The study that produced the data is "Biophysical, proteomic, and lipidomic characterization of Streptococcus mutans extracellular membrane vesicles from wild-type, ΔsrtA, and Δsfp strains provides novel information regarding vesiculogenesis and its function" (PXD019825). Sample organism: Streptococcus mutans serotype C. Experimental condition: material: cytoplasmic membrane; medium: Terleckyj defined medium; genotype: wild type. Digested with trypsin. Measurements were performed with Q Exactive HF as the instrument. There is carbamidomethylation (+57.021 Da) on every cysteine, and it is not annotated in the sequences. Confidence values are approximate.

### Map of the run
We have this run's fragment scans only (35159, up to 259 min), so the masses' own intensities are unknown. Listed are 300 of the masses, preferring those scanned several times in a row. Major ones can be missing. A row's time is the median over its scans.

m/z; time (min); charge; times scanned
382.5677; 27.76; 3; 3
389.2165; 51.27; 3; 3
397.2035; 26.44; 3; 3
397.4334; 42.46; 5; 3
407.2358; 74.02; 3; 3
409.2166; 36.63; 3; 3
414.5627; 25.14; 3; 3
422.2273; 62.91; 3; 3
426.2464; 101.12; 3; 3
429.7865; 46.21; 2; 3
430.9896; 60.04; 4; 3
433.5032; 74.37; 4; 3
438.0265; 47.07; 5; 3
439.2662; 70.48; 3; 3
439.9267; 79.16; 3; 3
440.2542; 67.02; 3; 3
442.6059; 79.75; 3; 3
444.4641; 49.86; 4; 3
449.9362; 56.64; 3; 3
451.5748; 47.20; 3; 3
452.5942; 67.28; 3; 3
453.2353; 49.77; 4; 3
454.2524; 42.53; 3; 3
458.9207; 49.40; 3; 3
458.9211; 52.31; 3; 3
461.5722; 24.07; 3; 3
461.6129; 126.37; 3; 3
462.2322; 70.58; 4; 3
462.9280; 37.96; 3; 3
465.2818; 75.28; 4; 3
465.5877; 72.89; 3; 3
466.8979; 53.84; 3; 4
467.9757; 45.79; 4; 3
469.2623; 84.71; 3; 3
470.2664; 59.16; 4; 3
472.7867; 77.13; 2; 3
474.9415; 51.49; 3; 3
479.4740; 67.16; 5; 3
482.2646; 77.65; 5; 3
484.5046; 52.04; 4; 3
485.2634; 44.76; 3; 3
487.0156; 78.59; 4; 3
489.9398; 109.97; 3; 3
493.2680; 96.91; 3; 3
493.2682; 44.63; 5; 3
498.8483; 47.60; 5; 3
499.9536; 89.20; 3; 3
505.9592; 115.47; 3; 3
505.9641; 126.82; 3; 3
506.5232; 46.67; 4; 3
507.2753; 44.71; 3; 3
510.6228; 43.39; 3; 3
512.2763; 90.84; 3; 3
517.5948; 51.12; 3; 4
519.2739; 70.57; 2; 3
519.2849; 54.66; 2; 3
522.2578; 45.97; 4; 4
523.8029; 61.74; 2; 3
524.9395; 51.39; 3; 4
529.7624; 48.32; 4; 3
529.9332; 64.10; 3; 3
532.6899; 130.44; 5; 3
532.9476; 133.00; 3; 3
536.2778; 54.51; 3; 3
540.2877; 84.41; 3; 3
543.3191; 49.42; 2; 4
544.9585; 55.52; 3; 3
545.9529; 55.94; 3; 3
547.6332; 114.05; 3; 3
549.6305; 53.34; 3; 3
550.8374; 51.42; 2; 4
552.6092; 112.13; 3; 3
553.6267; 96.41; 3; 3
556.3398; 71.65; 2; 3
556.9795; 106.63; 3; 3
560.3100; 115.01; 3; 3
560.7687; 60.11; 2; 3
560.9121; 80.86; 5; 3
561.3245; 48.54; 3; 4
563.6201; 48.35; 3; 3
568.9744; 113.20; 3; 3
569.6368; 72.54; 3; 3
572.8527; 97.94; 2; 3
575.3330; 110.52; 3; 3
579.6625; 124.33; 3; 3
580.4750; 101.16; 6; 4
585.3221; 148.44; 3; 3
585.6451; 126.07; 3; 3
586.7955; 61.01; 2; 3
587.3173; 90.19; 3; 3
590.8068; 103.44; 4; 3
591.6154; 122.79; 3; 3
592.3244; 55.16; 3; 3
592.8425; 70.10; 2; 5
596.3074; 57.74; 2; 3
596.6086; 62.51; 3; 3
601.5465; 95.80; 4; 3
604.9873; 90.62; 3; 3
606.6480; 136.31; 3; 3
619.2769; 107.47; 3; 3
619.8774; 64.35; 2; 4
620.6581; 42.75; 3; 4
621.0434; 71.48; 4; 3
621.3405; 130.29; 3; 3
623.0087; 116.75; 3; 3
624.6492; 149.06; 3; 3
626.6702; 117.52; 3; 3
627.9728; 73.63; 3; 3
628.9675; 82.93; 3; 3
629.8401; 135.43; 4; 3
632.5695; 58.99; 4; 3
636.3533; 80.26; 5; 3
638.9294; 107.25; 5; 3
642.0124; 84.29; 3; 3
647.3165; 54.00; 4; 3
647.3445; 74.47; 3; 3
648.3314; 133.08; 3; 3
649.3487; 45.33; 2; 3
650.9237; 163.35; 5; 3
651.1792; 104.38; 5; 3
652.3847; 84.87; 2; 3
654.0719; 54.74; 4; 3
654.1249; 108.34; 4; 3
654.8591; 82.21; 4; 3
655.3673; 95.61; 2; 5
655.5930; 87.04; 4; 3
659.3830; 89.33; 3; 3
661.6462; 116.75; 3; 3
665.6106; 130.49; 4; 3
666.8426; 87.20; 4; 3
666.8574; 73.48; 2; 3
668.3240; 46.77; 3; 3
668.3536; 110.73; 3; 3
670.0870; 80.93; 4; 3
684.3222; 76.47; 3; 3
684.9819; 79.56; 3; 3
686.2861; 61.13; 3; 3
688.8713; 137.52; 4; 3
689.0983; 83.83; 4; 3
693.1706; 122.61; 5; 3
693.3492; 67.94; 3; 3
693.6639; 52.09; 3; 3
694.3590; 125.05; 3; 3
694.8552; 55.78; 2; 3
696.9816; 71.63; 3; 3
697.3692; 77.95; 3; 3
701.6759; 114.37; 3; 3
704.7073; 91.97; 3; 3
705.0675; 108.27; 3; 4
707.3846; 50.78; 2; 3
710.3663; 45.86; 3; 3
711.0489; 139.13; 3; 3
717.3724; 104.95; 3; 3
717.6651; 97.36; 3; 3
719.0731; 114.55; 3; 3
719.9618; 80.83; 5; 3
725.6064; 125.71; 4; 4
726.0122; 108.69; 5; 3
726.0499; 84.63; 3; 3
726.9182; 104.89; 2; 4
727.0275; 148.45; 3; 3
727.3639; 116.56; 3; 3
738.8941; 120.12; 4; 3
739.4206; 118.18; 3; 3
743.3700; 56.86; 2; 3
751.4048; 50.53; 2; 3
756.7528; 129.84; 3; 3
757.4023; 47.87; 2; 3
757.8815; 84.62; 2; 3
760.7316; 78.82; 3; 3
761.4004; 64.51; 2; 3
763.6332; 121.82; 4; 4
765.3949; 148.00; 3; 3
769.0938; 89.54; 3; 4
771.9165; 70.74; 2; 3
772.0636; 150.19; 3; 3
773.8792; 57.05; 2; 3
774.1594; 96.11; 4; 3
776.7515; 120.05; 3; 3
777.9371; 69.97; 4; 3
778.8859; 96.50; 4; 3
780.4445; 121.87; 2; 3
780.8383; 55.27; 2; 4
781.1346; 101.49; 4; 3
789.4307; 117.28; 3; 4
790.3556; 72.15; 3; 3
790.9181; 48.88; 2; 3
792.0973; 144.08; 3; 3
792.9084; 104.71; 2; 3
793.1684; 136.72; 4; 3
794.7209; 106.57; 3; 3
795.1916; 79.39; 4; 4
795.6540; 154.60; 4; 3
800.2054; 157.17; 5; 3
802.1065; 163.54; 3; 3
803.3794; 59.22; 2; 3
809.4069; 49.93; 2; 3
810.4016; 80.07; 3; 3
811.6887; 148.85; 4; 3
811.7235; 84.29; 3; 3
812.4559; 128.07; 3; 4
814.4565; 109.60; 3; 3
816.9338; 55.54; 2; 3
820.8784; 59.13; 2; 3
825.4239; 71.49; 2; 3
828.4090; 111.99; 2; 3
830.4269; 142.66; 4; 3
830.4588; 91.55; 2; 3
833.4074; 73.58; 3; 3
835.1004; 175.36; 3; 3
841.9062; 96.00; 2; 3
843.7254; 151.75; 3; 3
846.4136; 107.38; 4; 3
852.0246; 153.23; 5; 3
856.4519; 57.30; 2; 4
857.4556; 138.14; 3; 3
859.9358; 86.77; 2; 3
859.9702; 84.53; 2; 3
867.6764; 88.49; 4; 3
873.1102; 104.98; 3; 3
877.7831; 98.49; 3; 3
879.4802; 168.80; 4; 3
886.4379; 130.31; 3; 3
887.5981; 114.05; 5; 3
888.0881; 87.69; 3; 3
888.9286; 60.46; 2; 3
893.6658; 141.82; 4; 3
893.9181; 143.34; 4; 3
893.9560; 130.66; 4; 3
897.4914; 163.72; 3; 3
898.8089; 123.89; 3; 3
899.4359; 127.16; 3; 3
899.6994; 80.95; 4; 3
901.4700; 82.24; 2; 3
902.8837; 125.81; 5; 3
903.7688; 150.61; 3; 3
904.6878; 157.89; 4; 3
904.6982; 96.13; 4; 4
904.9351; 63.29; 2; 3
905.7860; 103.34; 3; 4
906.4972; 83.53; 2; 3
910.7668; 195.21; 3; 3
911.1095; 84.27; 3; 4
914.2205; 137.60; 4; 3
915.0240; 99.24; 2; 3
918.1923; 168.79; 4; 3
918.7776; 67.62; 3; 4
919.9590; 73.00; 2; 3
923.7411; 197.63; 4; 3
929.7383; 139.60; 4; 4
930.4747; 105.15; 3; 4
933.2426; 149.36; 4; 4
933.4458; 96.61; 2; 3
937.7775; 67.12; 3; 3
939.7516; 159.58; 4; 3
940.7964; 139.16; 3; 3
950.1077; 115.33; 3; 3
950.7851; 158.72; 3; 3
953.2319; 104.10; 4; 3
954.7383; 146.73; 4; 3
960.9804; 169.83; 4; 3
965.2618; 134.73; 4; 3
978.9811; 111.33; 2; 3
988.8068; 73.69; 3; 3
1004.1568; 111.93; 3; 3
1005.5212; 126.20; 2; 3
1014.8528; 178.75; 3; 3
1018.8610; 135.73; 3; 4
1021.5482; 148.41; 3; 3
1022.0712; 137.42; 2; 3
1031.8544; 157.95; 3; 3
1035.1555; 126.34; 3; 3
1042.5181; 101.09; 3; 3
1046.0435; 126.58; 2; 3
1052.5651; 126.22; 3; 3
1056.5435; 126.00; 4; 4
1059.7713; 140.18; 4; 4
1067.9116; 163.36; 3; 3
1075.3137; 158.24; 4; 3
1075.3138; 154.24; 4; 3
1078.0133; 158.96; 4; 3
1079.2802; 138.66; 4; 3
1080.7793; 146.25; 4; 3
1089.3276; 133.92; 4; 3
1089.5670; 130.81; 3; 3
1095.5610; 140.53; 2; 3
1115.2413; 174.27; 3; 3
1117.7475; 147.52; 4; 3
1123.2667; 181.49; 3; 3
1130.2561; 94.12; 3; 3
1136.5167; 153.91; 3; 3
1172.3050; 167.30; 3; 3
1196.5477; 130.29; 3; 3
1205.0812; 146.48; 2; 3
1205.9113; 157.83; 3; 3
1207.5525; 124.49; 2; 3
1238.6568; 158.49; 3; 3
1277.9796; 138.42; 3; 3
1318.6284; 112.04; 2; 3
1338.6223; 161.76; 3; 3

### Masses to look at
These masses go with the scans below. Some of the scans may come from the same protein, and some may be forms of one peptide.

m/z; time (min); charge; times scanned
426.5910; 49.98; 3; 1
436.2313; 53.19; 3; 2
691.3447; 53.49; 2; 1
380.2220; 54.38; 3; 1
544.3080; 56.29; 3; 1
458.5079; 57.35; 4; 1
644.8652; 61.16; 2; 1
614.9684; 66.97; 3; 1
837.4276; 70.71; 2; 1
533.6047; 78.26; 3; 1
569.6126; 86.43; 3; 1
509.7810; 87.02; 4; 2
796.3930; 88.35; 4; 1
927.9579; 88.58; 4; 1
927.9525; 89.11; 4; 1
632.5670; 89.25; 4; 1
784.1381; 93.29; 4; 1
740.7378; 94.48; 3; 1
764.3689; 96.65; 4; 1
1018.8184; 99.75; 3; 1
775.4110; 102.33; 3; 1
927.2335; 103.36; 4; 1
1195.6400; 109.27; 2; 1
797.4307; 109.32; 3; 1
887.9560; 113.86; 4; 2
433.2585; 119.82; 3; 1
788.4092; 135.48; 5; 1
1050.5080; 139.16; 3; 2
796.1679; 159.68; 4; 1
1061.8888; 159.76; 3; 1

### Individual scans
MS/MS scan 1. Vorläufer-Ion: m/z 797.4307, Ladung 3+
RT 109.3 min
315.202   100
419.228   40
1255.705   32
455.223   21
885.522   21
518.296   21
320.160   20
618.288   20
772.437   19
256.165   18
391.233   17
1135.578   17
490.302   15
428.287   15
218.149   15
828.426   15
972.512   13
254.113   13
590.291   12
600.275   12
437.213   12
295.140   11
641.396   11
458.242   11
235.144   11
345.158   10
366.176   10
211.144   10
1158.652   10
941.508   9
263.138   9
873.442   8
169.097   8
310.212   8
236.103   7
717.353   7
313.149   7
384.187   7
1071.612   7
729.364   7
Potential peptides:
  VGVYVPGGTAAYPSSVLMNVIPAK (secure)
Assigned peaks:
y2+	218.15
y3+	315.20
y4+	428.29
y6+	641.40
y7+	772.44
y8+	885.52
y10+	1071.61
y11+	1158.65
y12+	1255.71
b3+	256.17
b4+	419.23
b5+	518.30
b11+	972.51
b12+	1135.58
a4+	391.23
a5+	490.30
PA internal	169.10
IP internal	211.14
VY-CO internal	235.14
VY internal	263.14
VIP internal	310.21
PGGT internal	313.15
GVY internal	320.16
MNV internal	345.16
PGGTA internal	384.19
PGGTAA internal	455.22
VLMN internal	458.24

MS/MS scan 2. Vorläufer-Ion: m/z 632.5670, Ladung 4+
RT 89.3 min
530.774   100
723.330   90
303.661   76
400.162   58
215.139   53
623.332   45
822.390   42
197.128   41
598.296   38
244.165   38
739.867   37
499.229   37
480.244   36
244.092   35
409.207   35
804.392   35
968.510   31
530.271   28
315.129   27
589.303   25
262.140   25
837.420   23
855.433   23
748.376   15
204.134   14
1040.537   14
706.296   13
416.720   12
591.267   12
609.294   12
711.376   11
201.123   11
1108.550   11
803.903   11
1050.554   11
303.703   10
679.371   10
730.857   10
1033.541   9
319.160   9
Potential peptides:
  FDHVVLSELHVSDQVVNEAFDK (secure)
Assigned peaks:
y2+	262.14
y3+	409.21
y4+	480.24
y5+	609.29
y6+	723.33
y7+	822.39
b3+	400.16
b4+	499.23
b5+	598.30
b6+	711.38
b9+	1040.54
b10++	589.30
b13++	739.87
b14++	803.90
y6-NH3+	706.30
y7-H2O+	804.39
b13-H2O++	730.86
LS internal	201.12
DQ internal	244.09
NEA internal	315.13

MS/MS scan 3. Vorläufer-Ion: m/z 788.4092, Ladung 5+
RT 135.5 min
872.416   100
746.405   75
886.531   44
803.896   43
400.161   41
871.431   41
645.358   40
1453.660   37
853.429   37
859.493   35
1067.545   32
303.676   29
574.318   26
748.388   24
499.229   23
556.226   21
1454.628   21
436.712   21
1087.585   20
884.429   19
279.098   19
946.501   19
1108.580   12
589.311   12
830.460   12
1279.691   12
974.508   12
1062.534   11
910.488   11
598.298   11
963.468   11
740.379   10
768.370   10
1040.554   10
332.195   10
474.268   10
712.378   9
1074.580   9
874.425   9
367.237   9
Relative to scan 2, this peptide measures about 1410.77 Da heavier. Shared peaks include scan 2's b3+, b4+, b5+, b9+, b10++ and b14++.
Potential peptides:
  FDHVVLSELHVSDQVVNEAFDKIDKDVLTALENAK (probable)
Assigned peaks:
y3+	332.20
y5+	574.32
y6+	645.36
y7+	746.41
y8+	859.49
y16++	910.49
y19++	1067.55
b3+	400.16
b4+	499.23
b5+	598.30
b9+	1040.55
b10++	589.31
b14++	803.90
b15++	853.43
y20-NH3++	1108.58

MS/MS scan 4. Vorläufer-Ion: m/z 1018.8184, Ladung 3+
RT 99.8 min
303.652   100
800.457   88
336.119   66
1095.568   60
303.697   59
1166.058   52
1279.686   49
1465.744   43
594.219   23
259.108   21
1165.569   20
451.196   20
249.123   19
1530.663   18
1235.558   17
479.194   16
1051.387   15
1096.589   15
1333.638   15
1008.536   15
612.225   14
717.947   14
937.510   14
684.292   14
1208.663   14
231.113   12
Potential peptides:
  EFGYDIPSETTGEYWAISAHPN[Deamidated]GVSVVK (favoured)
Assigned peaks:
y8+	800.46
y9+	937.51
y10+	1008.54
y11+	1095.57
y12+	1208.66
y13+	1279.69
y22++	1165.57
b5+	612.23
b2-H2O+	259.11
b4-H2O+	479.19
b5-H2O+	594.22
a2+	249.12
GYD internal	336.12

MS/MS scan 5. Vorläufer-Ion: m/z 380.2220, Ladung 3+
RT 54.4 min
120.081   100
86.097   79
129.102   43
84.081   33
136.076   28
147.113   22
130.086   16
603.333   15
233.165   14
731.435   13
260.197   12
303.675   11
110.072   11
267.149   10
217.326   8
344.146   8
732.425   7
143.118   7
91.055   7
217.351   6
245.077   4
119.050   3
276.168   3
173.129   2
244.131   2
Potential peptides:
  LFFKDEVLK (secure)
Assigned peaks:
y1+	147.11
y2+	260.20
y5+	603.33
y6+	731.44
y1-H2O+	129.10
y1-NH3+	130.09
a2+	233.17
KD internal	244.13
DE internal	245.08
FK internal	276.17
DEV internal	344.15
immonium K-NH3	84.08
immonium L/I	86.10
immonium F	120.08

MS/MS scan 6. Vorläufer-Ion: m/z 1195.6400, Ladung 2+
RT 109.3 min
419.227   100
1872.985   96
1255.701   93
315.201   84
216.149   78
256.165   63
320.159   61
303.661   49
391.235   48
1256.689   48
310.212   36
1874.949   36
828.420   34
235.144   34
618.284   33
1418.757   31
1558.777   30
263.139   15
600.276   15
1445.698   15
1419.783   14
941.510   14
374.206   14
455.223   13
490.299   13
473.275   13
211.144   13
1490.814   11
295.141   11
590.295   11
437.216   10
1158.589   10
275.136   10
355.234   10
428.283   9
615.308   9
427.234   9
The same neutral mass as scan 1, in a different charge state and at about the same time. The peaks in common include scan 1's b3+, b4+, y3+, y4+ and y12+.
Potential peptides:
  VGVYVPGGTAAYPSSVLMNVIPAK (probable)
Assigned peaks:
y3+	315.20
y4+	428.28
y12+	1255.70
y13+	1418.76
y19+	1872.99
b3+	256.17
b4+	419.23
a4+	391.24
IP internal	211.14
VY-CO internal	235.14
VY internal	263.14
VIP internal	310.21
GVY internal	320.16
PGGTAA internal	455.22

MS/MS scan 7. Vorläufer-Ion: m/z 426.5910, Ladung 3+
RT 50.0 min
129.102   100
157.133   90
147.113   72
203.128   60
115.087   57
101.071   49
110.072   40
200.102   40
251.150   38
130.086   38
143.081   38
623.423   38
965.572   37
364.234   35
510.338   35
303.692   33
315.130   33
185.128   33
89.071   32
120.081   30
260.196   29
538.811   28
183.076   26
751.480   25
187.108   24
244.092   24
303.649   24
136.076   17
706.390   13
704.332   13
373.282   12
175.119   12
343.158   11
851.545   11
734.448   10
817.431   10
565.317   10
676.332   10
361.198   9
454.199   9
Potential peptides:
  LAQDVQLHLLK (secure)
Assigned peaks:
y1+	147.11
y2+	260.20
y3+	373.28
y4+	510.34
y5+	623.42
y6+	751.48
y8+	965.57
b2+	185.13
y1-H2O+	129.10
y1-NH3+	130.09
y6-NH3+	734.45
y9-NH3++	538.81
a2+	157.13
AQD internal	315.13
QDV internal	343.16
LHL internal	364.23
immonium Q	101.07
immonium H	110.07

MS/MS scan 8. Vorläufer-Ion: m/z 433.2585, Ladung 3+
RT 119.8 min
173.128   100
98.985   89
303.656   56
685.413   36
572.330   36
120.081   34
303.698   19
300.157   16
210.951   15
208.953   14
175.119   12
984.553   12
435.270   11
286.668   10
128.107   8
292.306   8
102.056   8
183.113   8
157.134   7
Potential peptides:
  SILGEIIHFLR (secure)
Assigned peaks:
y1+	175.12
y3+	435.27
y4+	572.33
y4++	286.67
y5+	685.41
y8+	984.55
b2-H2O+	183.11
a2+	173.13
LGE internal	300.16
immonium E	102.06
immonium F	120.08

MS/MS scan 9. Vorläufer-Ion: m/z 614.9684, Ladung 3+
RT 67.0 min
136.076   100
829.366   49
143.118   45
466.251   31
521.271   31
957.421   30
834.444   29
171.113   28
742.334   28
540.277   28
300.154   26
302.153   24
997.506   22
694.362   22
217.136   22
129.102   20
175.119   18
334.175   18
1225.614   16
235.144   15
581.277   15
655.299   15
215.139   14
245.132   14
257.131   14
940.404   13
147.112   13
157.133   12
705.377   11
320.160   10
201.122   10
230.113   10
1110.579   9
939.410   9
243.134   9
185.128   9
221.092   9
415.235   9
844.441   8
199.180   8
Potential peptides:
  GIMILETQQSSDTTYR (secure)
Assigned peaks:
y1+	175.12
y4+	540.28
y5+	655.30
y6+	742.33
y7+	829.37
y8+	957.42
b2+	171.11
b3+	302.15
b4+	415.24
y8-H2O+	939.41
y8-NH3+	940.40
b9-NH3+	997.51
a2+	143.12
LE-CO internal	215.14
IM-CO internal	217.14
TQ internal	230.11
LE internal	243.13
IM internal	245.13
immonium Y	136.08
Further peaks fit a co-eluting peptide: LGYVALDLYGQKPNYK, 3+, precursor 614.66. Ions: y1+ 147.11, b3+ 334.18, y4+ 521.27, y7+ 834.44, y10+ 1225.61

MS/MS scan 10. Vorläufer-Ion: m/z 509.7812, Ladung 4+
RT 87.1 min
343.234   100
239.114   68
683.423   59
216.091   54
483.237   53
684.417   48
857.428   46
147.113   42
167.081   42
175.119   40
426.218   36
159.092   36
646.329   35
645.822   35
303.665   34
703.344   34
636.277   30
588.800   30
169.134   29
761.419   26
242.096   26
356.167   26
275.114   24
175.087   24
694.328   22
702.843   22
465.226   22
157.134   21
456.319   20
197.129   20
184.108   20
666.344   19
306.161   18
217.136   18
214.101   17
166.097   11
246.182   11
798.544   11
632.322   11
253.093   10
Potential peptides:
  QMIAAGDWDHLLTKIPVK (probable)
Assigned peaks:
y1+	147.11
y2+	246.18
y3+	343.23
y4+	456.32
y7+	798.54
y13++	761.42
b2-H2O+	242.10
b3-NH3+	356.17
b4-H2O+	426.22
immonium W	159.09

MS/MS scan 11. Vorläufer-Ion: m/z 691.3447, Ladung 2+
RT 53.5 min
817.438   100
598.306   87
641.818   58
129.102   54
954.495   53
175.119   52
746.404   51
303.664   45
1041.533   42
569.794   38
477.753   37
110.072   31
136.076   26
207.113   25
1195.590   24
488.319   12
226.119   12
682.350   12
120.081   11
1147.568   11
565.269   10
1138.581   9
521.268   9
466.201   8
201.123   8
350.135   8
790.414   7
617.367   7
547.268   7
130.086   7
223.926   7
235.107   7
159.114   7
Potential peptides:
  SFDLEKENLMR (probable)
Assigned peaks:
y1+	175.12
y6+	790.41
y9+	1147.57
b2+	235.11
b3+	350.14
a2+	207.11
precursor-H2O++	682.35
immonium F	120.08

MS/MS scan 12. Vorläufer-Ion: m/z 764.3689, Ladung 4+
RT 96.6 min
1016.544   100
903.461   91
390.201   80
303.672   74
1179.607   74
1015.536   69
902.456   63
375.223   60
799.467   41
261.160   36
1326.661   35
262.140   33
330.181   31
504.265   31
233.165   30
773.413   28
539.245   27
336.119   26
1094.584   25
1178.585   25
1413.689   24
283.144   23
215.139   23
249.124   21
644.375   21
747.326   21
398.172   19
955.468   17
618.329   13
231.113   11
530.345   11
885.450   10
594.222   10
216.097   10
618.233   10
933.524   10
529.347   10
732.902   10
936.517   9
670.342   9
Potential peptides:
  EFGYDIPSETTGEYWAISAHPNGVSVVK isolated at M+1 (uncertain)
Assigned peaks:
y8+	799.47
y9+	936.52
y11+	1094.58
y14++	732.90
b5-H2O+	594.22
a2+	249.12

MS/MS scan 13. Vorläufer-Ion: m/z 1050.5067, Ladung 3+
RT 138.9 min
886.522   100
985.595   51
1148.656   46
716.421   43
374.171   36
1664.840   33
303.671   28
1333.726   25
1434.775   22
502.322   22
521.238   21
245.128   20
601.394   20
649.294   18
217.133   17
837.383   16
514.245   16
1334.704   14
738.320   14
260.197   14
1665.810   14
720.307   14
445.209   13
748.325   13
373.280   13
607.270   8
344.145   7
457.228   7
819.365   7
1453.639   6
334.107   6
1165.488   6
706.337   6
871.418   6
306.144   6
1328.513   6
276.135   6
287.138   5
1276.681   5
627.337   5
Potential peptides: unknown

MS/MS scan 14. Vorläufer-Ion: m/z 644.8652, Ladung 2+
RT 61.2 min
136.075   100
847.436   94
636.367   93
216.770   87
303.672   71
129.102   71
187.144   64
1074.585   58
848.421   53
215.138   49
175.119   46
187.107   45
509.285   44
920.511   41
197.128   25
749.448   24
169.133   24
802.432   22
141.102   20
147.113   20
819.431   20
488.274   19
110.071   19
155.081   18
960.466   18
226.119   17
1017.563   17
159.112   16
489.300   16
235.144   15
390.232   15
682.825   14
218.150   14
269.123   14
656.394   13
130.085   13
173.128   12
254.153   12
Potential peptides:
  ITGPGNIFVATAK (secure)
Assigned peaks:
y1+	147.11
y2+	218.15
y4+	390.23
y5+	489.30
y6+	636.37
y7+	749.45
y9+	920.51
y10+	1017.56
y10++	509.29
y11+	1074.59
b2+	215.14
y1-H2O+	129.10
y1-NH3+	130.09
b2-H2O+	197.13
b3-H2O+	254.15
a2+	187.14
PGN internal	269.12

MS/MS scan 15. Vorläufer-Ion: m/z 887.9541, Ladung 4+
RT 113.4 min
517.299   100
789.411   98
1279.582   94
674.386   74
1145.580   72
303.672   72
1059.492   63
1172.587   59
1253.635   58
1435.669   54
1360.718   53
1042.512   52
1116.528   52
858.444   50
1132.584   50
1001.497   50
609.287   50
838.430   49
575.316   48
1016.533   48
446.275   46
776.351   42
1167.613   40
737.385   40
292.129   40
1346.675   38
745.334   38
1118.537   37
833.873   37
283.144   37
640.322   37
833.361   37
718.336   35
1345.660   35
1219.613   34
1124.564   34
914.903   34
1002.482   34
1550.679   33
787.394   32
Potential peptides:
  LTGTNEEISNILYQEQLELSKENLDVEATVR (probable)
Assigned peaks:
y4+	446.28
y5+	575.32
y6+	674.39
y7+	789.41
y9+	1016.53
y10+	1145.58
y12+	1360.72
y13++	737.39
y19++	1132.58
b7+	745.33
b10+	1059.49
b11+	1172.59
y18-NH3++	1042.51

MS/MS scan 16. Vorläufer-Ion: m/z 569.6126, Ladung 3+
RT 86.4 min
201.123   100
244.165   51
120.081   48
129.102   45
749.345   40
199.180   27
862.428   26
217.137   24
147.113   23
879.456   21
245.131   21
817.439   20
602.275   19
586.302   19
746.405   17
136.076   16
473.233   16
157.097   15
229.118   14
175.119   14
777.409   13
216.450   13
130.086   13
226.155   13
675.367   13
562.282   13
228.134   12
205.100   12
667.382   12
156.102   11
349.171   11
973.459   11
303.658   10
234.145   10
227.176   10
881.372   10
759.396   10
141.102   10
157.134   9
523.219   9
Potential peptides:
  MLINNMQLFEDNPK (secure)
Assigned peaks:
y1+	147.11
y2+	244.17
y4+	473.23
y5+	602.28
y6+	749.35
y7+	862.43
b2+	245.13
b5+	586.30
y1-H2O+	129.10
y1-NH3+	130.09
y2-H2O+	226.16
y8-NH3+	973.46
a2+	217.14
immonium F	120.08

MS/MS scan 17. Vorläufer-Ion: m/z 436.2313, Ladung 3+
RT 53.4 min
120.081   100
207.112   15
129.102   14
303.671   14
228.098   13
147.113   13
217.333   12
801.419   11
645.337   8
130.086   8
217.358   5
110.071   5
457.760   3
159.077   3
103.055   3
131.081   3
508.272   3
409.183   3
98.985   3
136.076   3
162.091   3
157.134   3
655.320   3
Potential peptides:
  FSSALGVHDFVK (probable)
Assigned peaks:
y1+	147.11
y4+	508.27
y5+	645.34
y7+	801.42
y8++	457.76
y1-H2O+	129.10
y1-NH3+	130.09
a2+	207.11
SA-CO internal	131.08
SA internal	159.08
GVHD internal	409.18
immonium H	110.07
immonium F	120.08

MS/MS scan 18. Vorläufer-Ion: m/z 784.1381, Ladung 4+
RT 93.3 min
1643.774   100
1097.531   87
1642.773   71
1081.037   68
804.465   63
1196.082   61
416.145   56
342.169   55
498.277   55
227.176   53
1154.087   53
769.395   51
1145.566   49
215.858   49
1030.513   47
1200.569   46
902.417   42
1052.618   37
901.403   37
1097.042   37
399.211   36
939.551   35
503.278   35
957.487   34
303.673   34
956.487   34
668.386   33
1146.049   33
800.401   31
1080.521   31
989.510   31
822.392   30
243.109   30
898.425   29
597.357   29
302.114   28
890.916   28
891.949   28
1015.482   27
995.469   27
Potential peptides:
  ILDANDWLSVQVHPDNAYALEHEGELGK (uncertain)
Assigned peaks:
y5+	503.28
y7+	769.40
y8+	898.43
y15+	1642.77
y20++	1097.04
b2+	227.18
y18-NH3++	995.47
y15+ isotope	1643.77

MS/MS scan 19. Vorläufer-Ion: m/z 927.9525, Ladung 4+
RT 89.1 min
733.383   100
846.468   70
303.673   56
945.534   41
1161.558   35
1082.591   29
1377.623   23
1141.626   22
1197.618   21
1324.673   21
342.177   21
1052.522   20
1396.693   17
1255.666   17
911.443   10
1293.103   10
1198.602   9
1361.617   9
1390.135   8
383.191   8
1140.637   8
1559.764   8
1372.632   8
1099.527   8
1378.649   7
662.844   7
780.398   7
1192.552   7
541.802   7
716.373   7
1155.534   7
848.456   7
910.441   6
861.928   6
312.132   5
Potential peptides:
  VQNAGSIFLGHYTSEPIGDYYAGAN[Deamidated]HVLPTTATSR (favoured)
Assigned peaks:
y7+	733.38
y8+	846.47
y9+	945.53
y10+	1082.59
y10++	541.80
y11+	1197.62
y14+	1396.69
y15+	1559.76
y15++	780.40
y16++	861.93
y24++	1293.10
y25++	1361.62
y26++	1390.14
y31+++	1099.53
b3+	342.18
b22++	1192.55
y17-H2O++	910.44
PIGD internal	383.19

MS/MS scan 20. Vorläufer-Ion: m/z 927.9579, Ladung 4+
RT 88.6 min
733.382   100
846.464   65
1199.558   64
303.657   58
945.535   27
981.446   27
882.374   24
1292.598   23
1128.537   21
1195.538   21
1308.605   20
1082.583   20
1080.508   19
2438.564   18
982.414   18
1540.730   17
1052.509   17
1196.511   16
Potential peptides:
  VQNAGSIFLGHYTSEPIGDYYAGANHVLPTTATSR isolated at M+1 (uncertain)
Assigned peaks:
y7+	733.38
y8+	846.46
y9+	945.54
y10+	1082.58
y20++	1052.51
y24++	1292.60

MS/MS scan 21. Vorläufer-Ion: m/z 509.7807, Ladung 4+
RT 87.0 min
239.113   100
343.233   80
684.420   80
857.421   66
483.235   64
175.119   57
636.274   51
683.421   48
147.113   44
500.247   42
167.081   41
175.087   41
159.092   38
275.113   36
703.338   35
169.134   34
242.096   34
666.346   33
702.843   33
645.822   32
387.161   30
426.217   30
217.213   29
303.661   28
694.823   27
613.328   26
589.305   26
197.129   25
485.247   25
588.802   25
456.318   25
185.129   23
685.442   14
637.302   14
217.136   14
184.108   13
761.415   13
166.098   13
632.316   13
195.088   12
Same precursor as scan 10 and at about the same time. The peaks in common include scan 10's y1+, y3+, y4+ and y13++.
Potential peptides:
  QMIAAGDWDHLLTKIPVK (uncertain)
Assigned peaks:
y1+	147.11
y3+	343.23
y4+	456.32
y13++	761.42
b2-H2O+	242.10
b4-H2O+	426.22
immonium W	159.09

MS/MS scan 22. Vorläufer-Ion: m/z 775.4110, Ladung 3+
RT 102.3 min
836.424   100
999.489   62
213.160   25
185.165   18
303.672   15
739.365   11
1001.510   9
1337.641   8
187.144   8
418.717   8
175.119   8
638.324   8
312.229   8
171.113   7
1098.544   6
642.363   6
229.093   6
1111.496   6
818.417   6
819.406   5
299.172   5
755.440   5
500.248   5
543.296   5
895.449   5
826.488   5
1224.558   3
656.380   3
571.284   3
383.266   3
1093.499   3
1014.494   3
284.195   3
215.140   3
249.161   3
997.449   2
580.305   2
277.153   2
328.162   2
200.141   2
Potential peptides:
  VLVAQMLATANNVYPTSQTFR (probable)
Assigned peaks:
y1+	175.12
y5+	638.32
y7+	836.42
y7++	418.72
y8+	999.49
y8++	500.25
b2+	213.16
b3+	312.23
b4+	383.27
b6+	642.36
b7+	755.44
b8+	826.49
y7-H2O+	818.42
y7-NH3+	819.41
a2+	185.17
VA internal	171.11
NN internal	229.09
LVA internal	284.20
VAQ internal	299.17
NNV internal	328.16

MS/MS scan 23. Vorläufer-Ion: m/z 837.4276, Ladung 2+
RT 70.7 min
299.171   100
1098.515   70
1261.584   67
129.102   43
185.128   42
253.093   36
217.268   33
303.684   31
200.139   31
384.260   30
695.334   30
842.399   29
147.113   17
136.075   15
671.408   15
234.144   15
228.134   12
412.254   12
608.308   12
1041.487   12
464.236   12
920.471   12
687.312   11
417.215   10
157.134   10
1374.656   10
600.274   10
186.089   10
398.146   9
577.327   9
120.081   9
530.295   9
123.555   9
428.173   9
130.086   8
Potential peptides:
  LANLYGAQFSTCISK isolated at M+1 (secure)
Assigned peaks:
y1+	147.11
y2+	234.14
y5+	608.31
y6+	695.33
y7+	842.40
y9+	1041.49
y10+	1098.52
y11+	1261.58
y12+	1374.66
b2+	185.13
b3+	299.17
b4+	412.25
y1-H2O+	129.10
y1-NH3+	130.09
a2+	157.13
a4+	384.26
AN internal	186.09
NL-CO internal	200.14
NL internal	228.13
immonium F	120.08
immonium Y	136.08

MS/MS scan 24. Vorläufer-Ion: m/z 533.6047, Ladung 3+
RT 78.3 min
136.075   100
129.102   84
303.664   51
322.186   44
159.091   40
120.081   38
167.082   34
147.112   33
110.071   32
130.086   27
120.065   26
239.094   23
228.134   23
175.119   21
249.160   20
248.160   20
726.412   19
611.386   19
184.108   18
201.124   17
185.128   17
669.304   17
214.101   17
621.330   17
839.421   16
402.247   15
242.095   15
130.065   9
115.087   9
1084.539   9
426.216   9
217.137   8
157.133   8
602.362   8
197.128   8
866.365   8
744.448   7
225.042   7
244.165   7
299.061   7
Potential peptides:
  QMIAAGDWDHLLTK (probable)
Assigned peaks:
y1+	147.11
y2+	248.16
y5+	611.39
y6+	726.41
y9+	1084.54
y1-H2O+	129.10
y1-NH3+	130.09
b2-H2O+	242.10
b4-H2O+	426.22
b7-H2O+	669.30
immonium H	110.07
immonium W	159.09

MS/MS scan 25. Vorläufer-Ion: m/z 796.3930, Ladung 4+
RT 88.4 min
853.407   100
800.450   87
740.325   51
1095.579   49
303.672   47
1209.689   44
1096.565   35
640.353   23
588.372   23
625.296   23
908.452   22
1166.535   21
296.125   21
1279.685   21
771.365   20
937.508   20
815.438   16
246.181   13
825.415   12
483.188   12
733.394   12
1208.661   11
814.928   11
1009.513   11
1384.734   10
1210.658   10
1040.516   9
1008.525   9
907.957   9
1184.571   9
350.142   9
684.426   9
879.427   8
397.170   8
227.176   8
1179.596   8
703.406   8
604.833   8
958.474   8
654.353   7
Potential peptides:
  KEFGYDIPSETTGEYWAISAHPN[Deamidated]GVSVVK (secure)
Assigned peaks:
y2+	246.18
y6+	588.37
y8+	800.45
y9+	937.51
y11+	1095.58
y12+	1208.66
y12++	604.83
y13++	640.35
y14++	733.39
y15++	814.93
y17++	907.96
y18++	958.47
b5+	625.30
b6+	740.33
b7+	853.41
b10+	1166.54
a7+	825.42
FGYD internal	483.19

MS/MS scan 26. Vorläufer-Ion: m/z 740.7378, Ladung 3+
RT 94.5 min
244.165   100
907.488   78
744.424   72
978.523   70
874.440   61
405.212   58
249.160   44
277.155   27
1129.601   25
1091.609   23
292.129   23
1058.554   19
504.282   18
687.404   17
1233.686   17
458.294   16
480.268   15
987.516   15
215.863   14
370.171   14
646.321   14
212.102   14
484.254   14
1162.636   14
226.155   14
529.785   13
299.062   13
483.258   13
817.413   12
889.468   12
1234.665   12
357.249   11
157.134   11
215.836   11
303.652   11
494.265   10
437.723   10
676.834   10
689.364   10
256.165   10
Potential peptides:
  IYQVGGAQGIAALAYGTQTLPK (secure)
Assigned peaks:
y2+	244.17
y3+	357.25
y4+	458.29
y6+	687.40
y7+	744.42
y8+	907.49
y9+	978.52
y10+	1091.61
y11+	1162.64
y12+	1233.69
b2+	277.16
b3+	405.21
b4+	504.28
b7+	689.36
b8+	817.41
b9+	874.44
b10+	987.52
b11+	1058.55
b12+	1129.60
y2-H2O+	226.16
a2+	249.16
IAA internal	256.17
YQ internal	292.13

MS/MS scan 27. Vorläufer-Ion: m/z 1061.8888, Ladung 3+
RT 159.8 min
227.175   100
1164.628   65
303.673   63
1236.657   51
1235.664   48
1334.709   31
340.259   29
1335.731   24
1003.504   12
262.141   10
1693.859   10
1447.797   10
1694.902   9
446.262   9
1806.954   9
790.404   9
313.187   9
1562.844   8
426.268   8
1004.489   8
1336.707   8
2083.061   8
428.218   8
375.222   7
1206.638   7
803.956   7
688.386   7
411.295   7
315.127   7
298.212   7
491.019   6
Potential peptides:
  IIIAQDVESMFELMN[Deamidated]LVAPEHLEIAIDK isolated at M+1 (favoured)
  IIIAQDVESMFELMNLVAPEHLEIAIDK isolated at M+2 (outside chance)
Assigned peaks, taking the likeliest candidate:
y2+	262.14
y3+	375.22
y4+	446.26
y6+	688.39
y10+	1164.63
y11+	1235.66
y12+	1334.71
y13+	1447.80
y14+	1562.84
y15+	1693.86
y16+	1806.95
y18+	2083.06
b2+	227.18
b3+	340.26
b4+	411.30
IIA internal	298.21
IAQ internal	313.19
AQD internal	315.13
IIAQ internal	426.27
y11+ isotope	1236.66

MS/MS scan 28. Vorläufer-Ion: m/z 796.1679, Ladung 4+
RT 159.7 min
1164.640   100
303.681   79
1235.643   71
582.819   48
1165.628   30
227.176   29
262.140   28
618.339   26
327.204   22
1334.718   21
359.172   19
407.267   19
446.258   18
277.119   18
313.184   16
Potential peptides:
  IIIAQDVESMFELMNLVAPEHLEIAIDK (uncertain)
Assigned peaks:
y2+	262.14
y4+	446.26
y10+	1164.64
y10++	582.82
y11+	1235.64
y11++	618.34
y12+	1334.72
b2+	227.18
FE internal	277.12
NLV internal	327.20
LMN internal	359.17

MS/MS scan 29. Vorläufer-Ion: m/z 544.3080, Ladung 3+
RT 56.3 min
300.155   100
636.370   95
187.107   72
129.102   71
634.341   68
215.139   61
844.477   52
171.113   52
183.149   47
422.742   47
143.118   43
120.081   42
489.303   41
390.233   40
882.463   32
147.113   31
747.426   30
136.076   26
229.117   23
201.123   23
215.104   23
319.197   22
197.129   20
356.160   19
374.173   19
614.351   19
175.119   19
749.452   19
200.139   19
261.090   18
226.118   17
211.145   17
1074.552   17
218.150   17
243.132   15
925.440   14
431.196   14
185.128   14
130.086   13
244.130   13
Relative to scan 14, the neutral mass is about 342.19 Da heavier. Recurring here: that scan's y1+, y2+, y4+, y5+, y6+ and y7+.
Potential peptides:
  VDKITGPGNIFVATAK (secure)
Assigned peaks:
y1+	147.11
y2+	218.15
y3+	319.20
y4+	390.23
y5+	489.30
y6+	636.37
y7+	749.45
b2+	215.10
b6+	614.35
b9+	882.46
y1-H2O+	129.10
y1-NH3+	130.09
y2-H2O+	200.14
y2-NH3+	201.12
a2+	187.11
ATA-H2O internal	226.12
ATA internal	244.13
immonium F	120.08

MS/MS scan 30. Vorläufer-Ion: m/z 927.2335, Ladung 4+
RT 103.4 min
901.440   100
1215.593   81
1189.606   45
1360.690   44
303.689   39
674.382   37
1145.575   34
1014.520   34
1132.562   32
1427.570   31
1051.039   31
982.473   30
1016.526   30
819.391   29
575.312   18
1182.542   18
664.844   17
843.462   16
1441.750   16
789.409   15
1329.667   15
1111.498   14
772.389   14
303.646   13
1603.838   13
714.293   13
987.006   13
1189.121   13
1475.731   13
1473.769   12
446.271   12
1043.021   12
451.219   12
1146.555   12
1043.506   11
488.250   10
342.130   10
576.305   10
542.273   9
Potential peptides:
  RLTGTNEEISNILYQEQLELSKENLDVEATVR isolated at M+1 (secure)
Assigned peaks:
y4+	446.27
y5+	575.31
y6+	674.38
y7+	789.41
y9+	1016.53
y10+	1145.58
y12+	1360.69
y13+	1473.77
y17++	987.01
y18++	1051.04
y19++	1132.56
y20++	1189.12
b7+	772.39
b8+	901.44
b8++	451.22
b9+	1014.52
b11+	1215.59
b12++	664.84
b13+	1441.75
b10-H2O++	542.27
b18-H2O++	1043.02
b18-NH3++	1043.51

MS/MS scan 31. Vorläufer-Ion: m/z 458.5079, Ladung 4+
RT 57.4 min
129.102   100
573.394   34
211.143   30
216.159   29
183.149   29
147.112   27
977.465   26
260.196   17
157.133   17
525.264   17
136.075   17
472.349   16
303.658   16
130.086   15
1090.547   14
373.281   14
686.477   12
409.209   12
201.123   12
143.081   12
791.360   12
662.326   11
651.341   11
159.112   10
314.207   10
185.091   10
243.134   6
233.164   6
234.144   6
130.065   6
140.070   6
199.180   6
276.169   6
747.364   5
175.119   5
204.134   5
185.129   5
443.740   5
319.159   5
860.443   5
Potential peptides:
  AALFKPLISVEHYQSK (secure)
Assigned peaks:
y1+	147.11
y2+	234.14
y4+	525.26
y5+	662.33
y6+	791.36
y8+	977.47
y9+	1090.55
b2+	143.08
y1-H2O+	129.10
y1-NH3+	130.09
LIS internal	314.21
immonium Y	136.08

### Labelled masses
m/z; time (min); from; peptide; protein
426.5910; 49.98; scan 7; LAQDVQLHLLK; Peptidase (Q8DRR5)
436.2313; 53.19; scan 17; FSSALGVHDFVK; hisD
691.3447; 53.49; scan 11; SFDLEKENLMR; Peptidase (Q8DRR5)
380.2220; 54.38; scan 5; LFFKDEVLK; Peptidase (Q8DRR5)
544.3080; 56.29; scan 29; VDKITGPGNIFVATAK; hisD
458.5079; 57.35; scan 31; AALFKPLISVEHYQSK; Peptidase (Q8DRR5)
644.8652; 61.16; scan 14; ITGPGNIFVATAK; hisD
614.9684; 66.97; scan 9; GIMILETQQSSDTTYR; pmi
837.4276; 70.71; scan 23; LANLYGAQFSTCISK isolated at M+1; Peptidase (Q8DRR5)
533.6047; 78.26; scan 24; QMIAAGDWDHLLTK; pmi
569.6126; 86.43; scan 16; MLINNMQLFEDNPK; Peptidase (Q8DRR5)
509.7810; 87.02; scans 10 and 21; QMIAAGDWDHLLTKIPVK; pmi
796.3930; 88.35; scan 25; KEFGYDIPSETTGEYWAISAHPN[Deamidated]GVSVVK; pmi
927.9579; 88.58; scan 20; VQNAGSIFLGHYTSEPIGDYYAGANHVLPTTATSR isolated at M+1 (uncertain); hisD, if the peptide is right
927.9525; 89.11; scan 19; VQNAGSIFLGHYTSEPIGDYYAGAN[Deamidated]HVLPTTATSR (uncertain); hisD, if the peptide is right
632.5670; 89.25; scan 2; FDHVVLSELHVSDQVVNEAFDK; hisD
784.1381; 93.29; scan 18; ILDANDWLSVQVHPDNAYALEHEGELGK (uncertain); pmi, if the peptide is right
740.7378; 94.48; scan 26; IYQVGGAQGIAALAYGTQTLPK; hisD
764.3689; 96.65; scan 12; EFGYDIPSETTGEYWAISAHPNGVSVVK isolated at M+1 (uncertain); pmi, if the peptide is right
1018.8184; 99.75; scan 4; EFGYDIPSETTGEYWAISAHPN[Deamidated]GVSVVK (uncertain); pmi, if the peptide is right
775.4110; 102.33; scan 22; VLVAQMLATANNVYPTSQTFR; Peptidase (Q8DRR5)
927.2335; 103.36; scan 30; RLTGTNEEISNILYQEQLELSKENLDVEATVR isolated at M+1; a variant or close relative of hisD
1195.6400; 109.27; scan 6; VGVYVPGGTAAYPSSVLMNVIPAK; hisD
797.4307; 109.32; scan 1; VGVYVPGGTAAYPSSVLMNVIPAK; hisD
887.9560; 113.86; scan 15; LTGTNEEISNILYQEQLELSKENLDVEATVR; a variant or close relative of hisD
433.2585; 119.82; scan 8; SILGEIIHFLR; Peptidase (Q8DRR5)
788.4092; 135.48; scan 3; FDHVVLSELHVSDQVVNEAFDKIDKDVLTALENAK; hisD
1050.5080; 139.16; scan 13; unlabelled; -
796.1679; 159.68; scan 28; IIIAQDVESMFELMNLVAPEHLEIAIDK (uncertain); hisD, if the peptide is right
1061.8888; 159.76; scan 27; IIIAQDVESMFELMN[Deamidated]LVAPEHLEIAIDK isolated at M+1 (uncertain); hisD

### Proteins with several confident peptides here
- Scans 1, 2, 3, 6, 14, 15, 17, 26, 27, 29 and 30: 10 peptides of Histidinol dehydrogenase (hisD, Q8DTQ7) or of its close relatives. Scans 19, 20 and 28 may belong here too.
- Scans 5, 7, 8, 11, 16, 22, 23 and 31: 8 peptides of Peptidase (SMU_2154c, Q8DRR5). These scans cover residues 3-13, 39-59, 62-76, 100-137, 157-165 and 350-363 of its 415 residues.
- Scans 9, 10, 24 and 25: 4 peptides of Mannose-6-phosphate isomerase (pmi, Q59935). These scans cover residues 23-51, 141-158 and 176-191 of its 316 residues. Scans 4, 12, 18 and 21 may belong here too.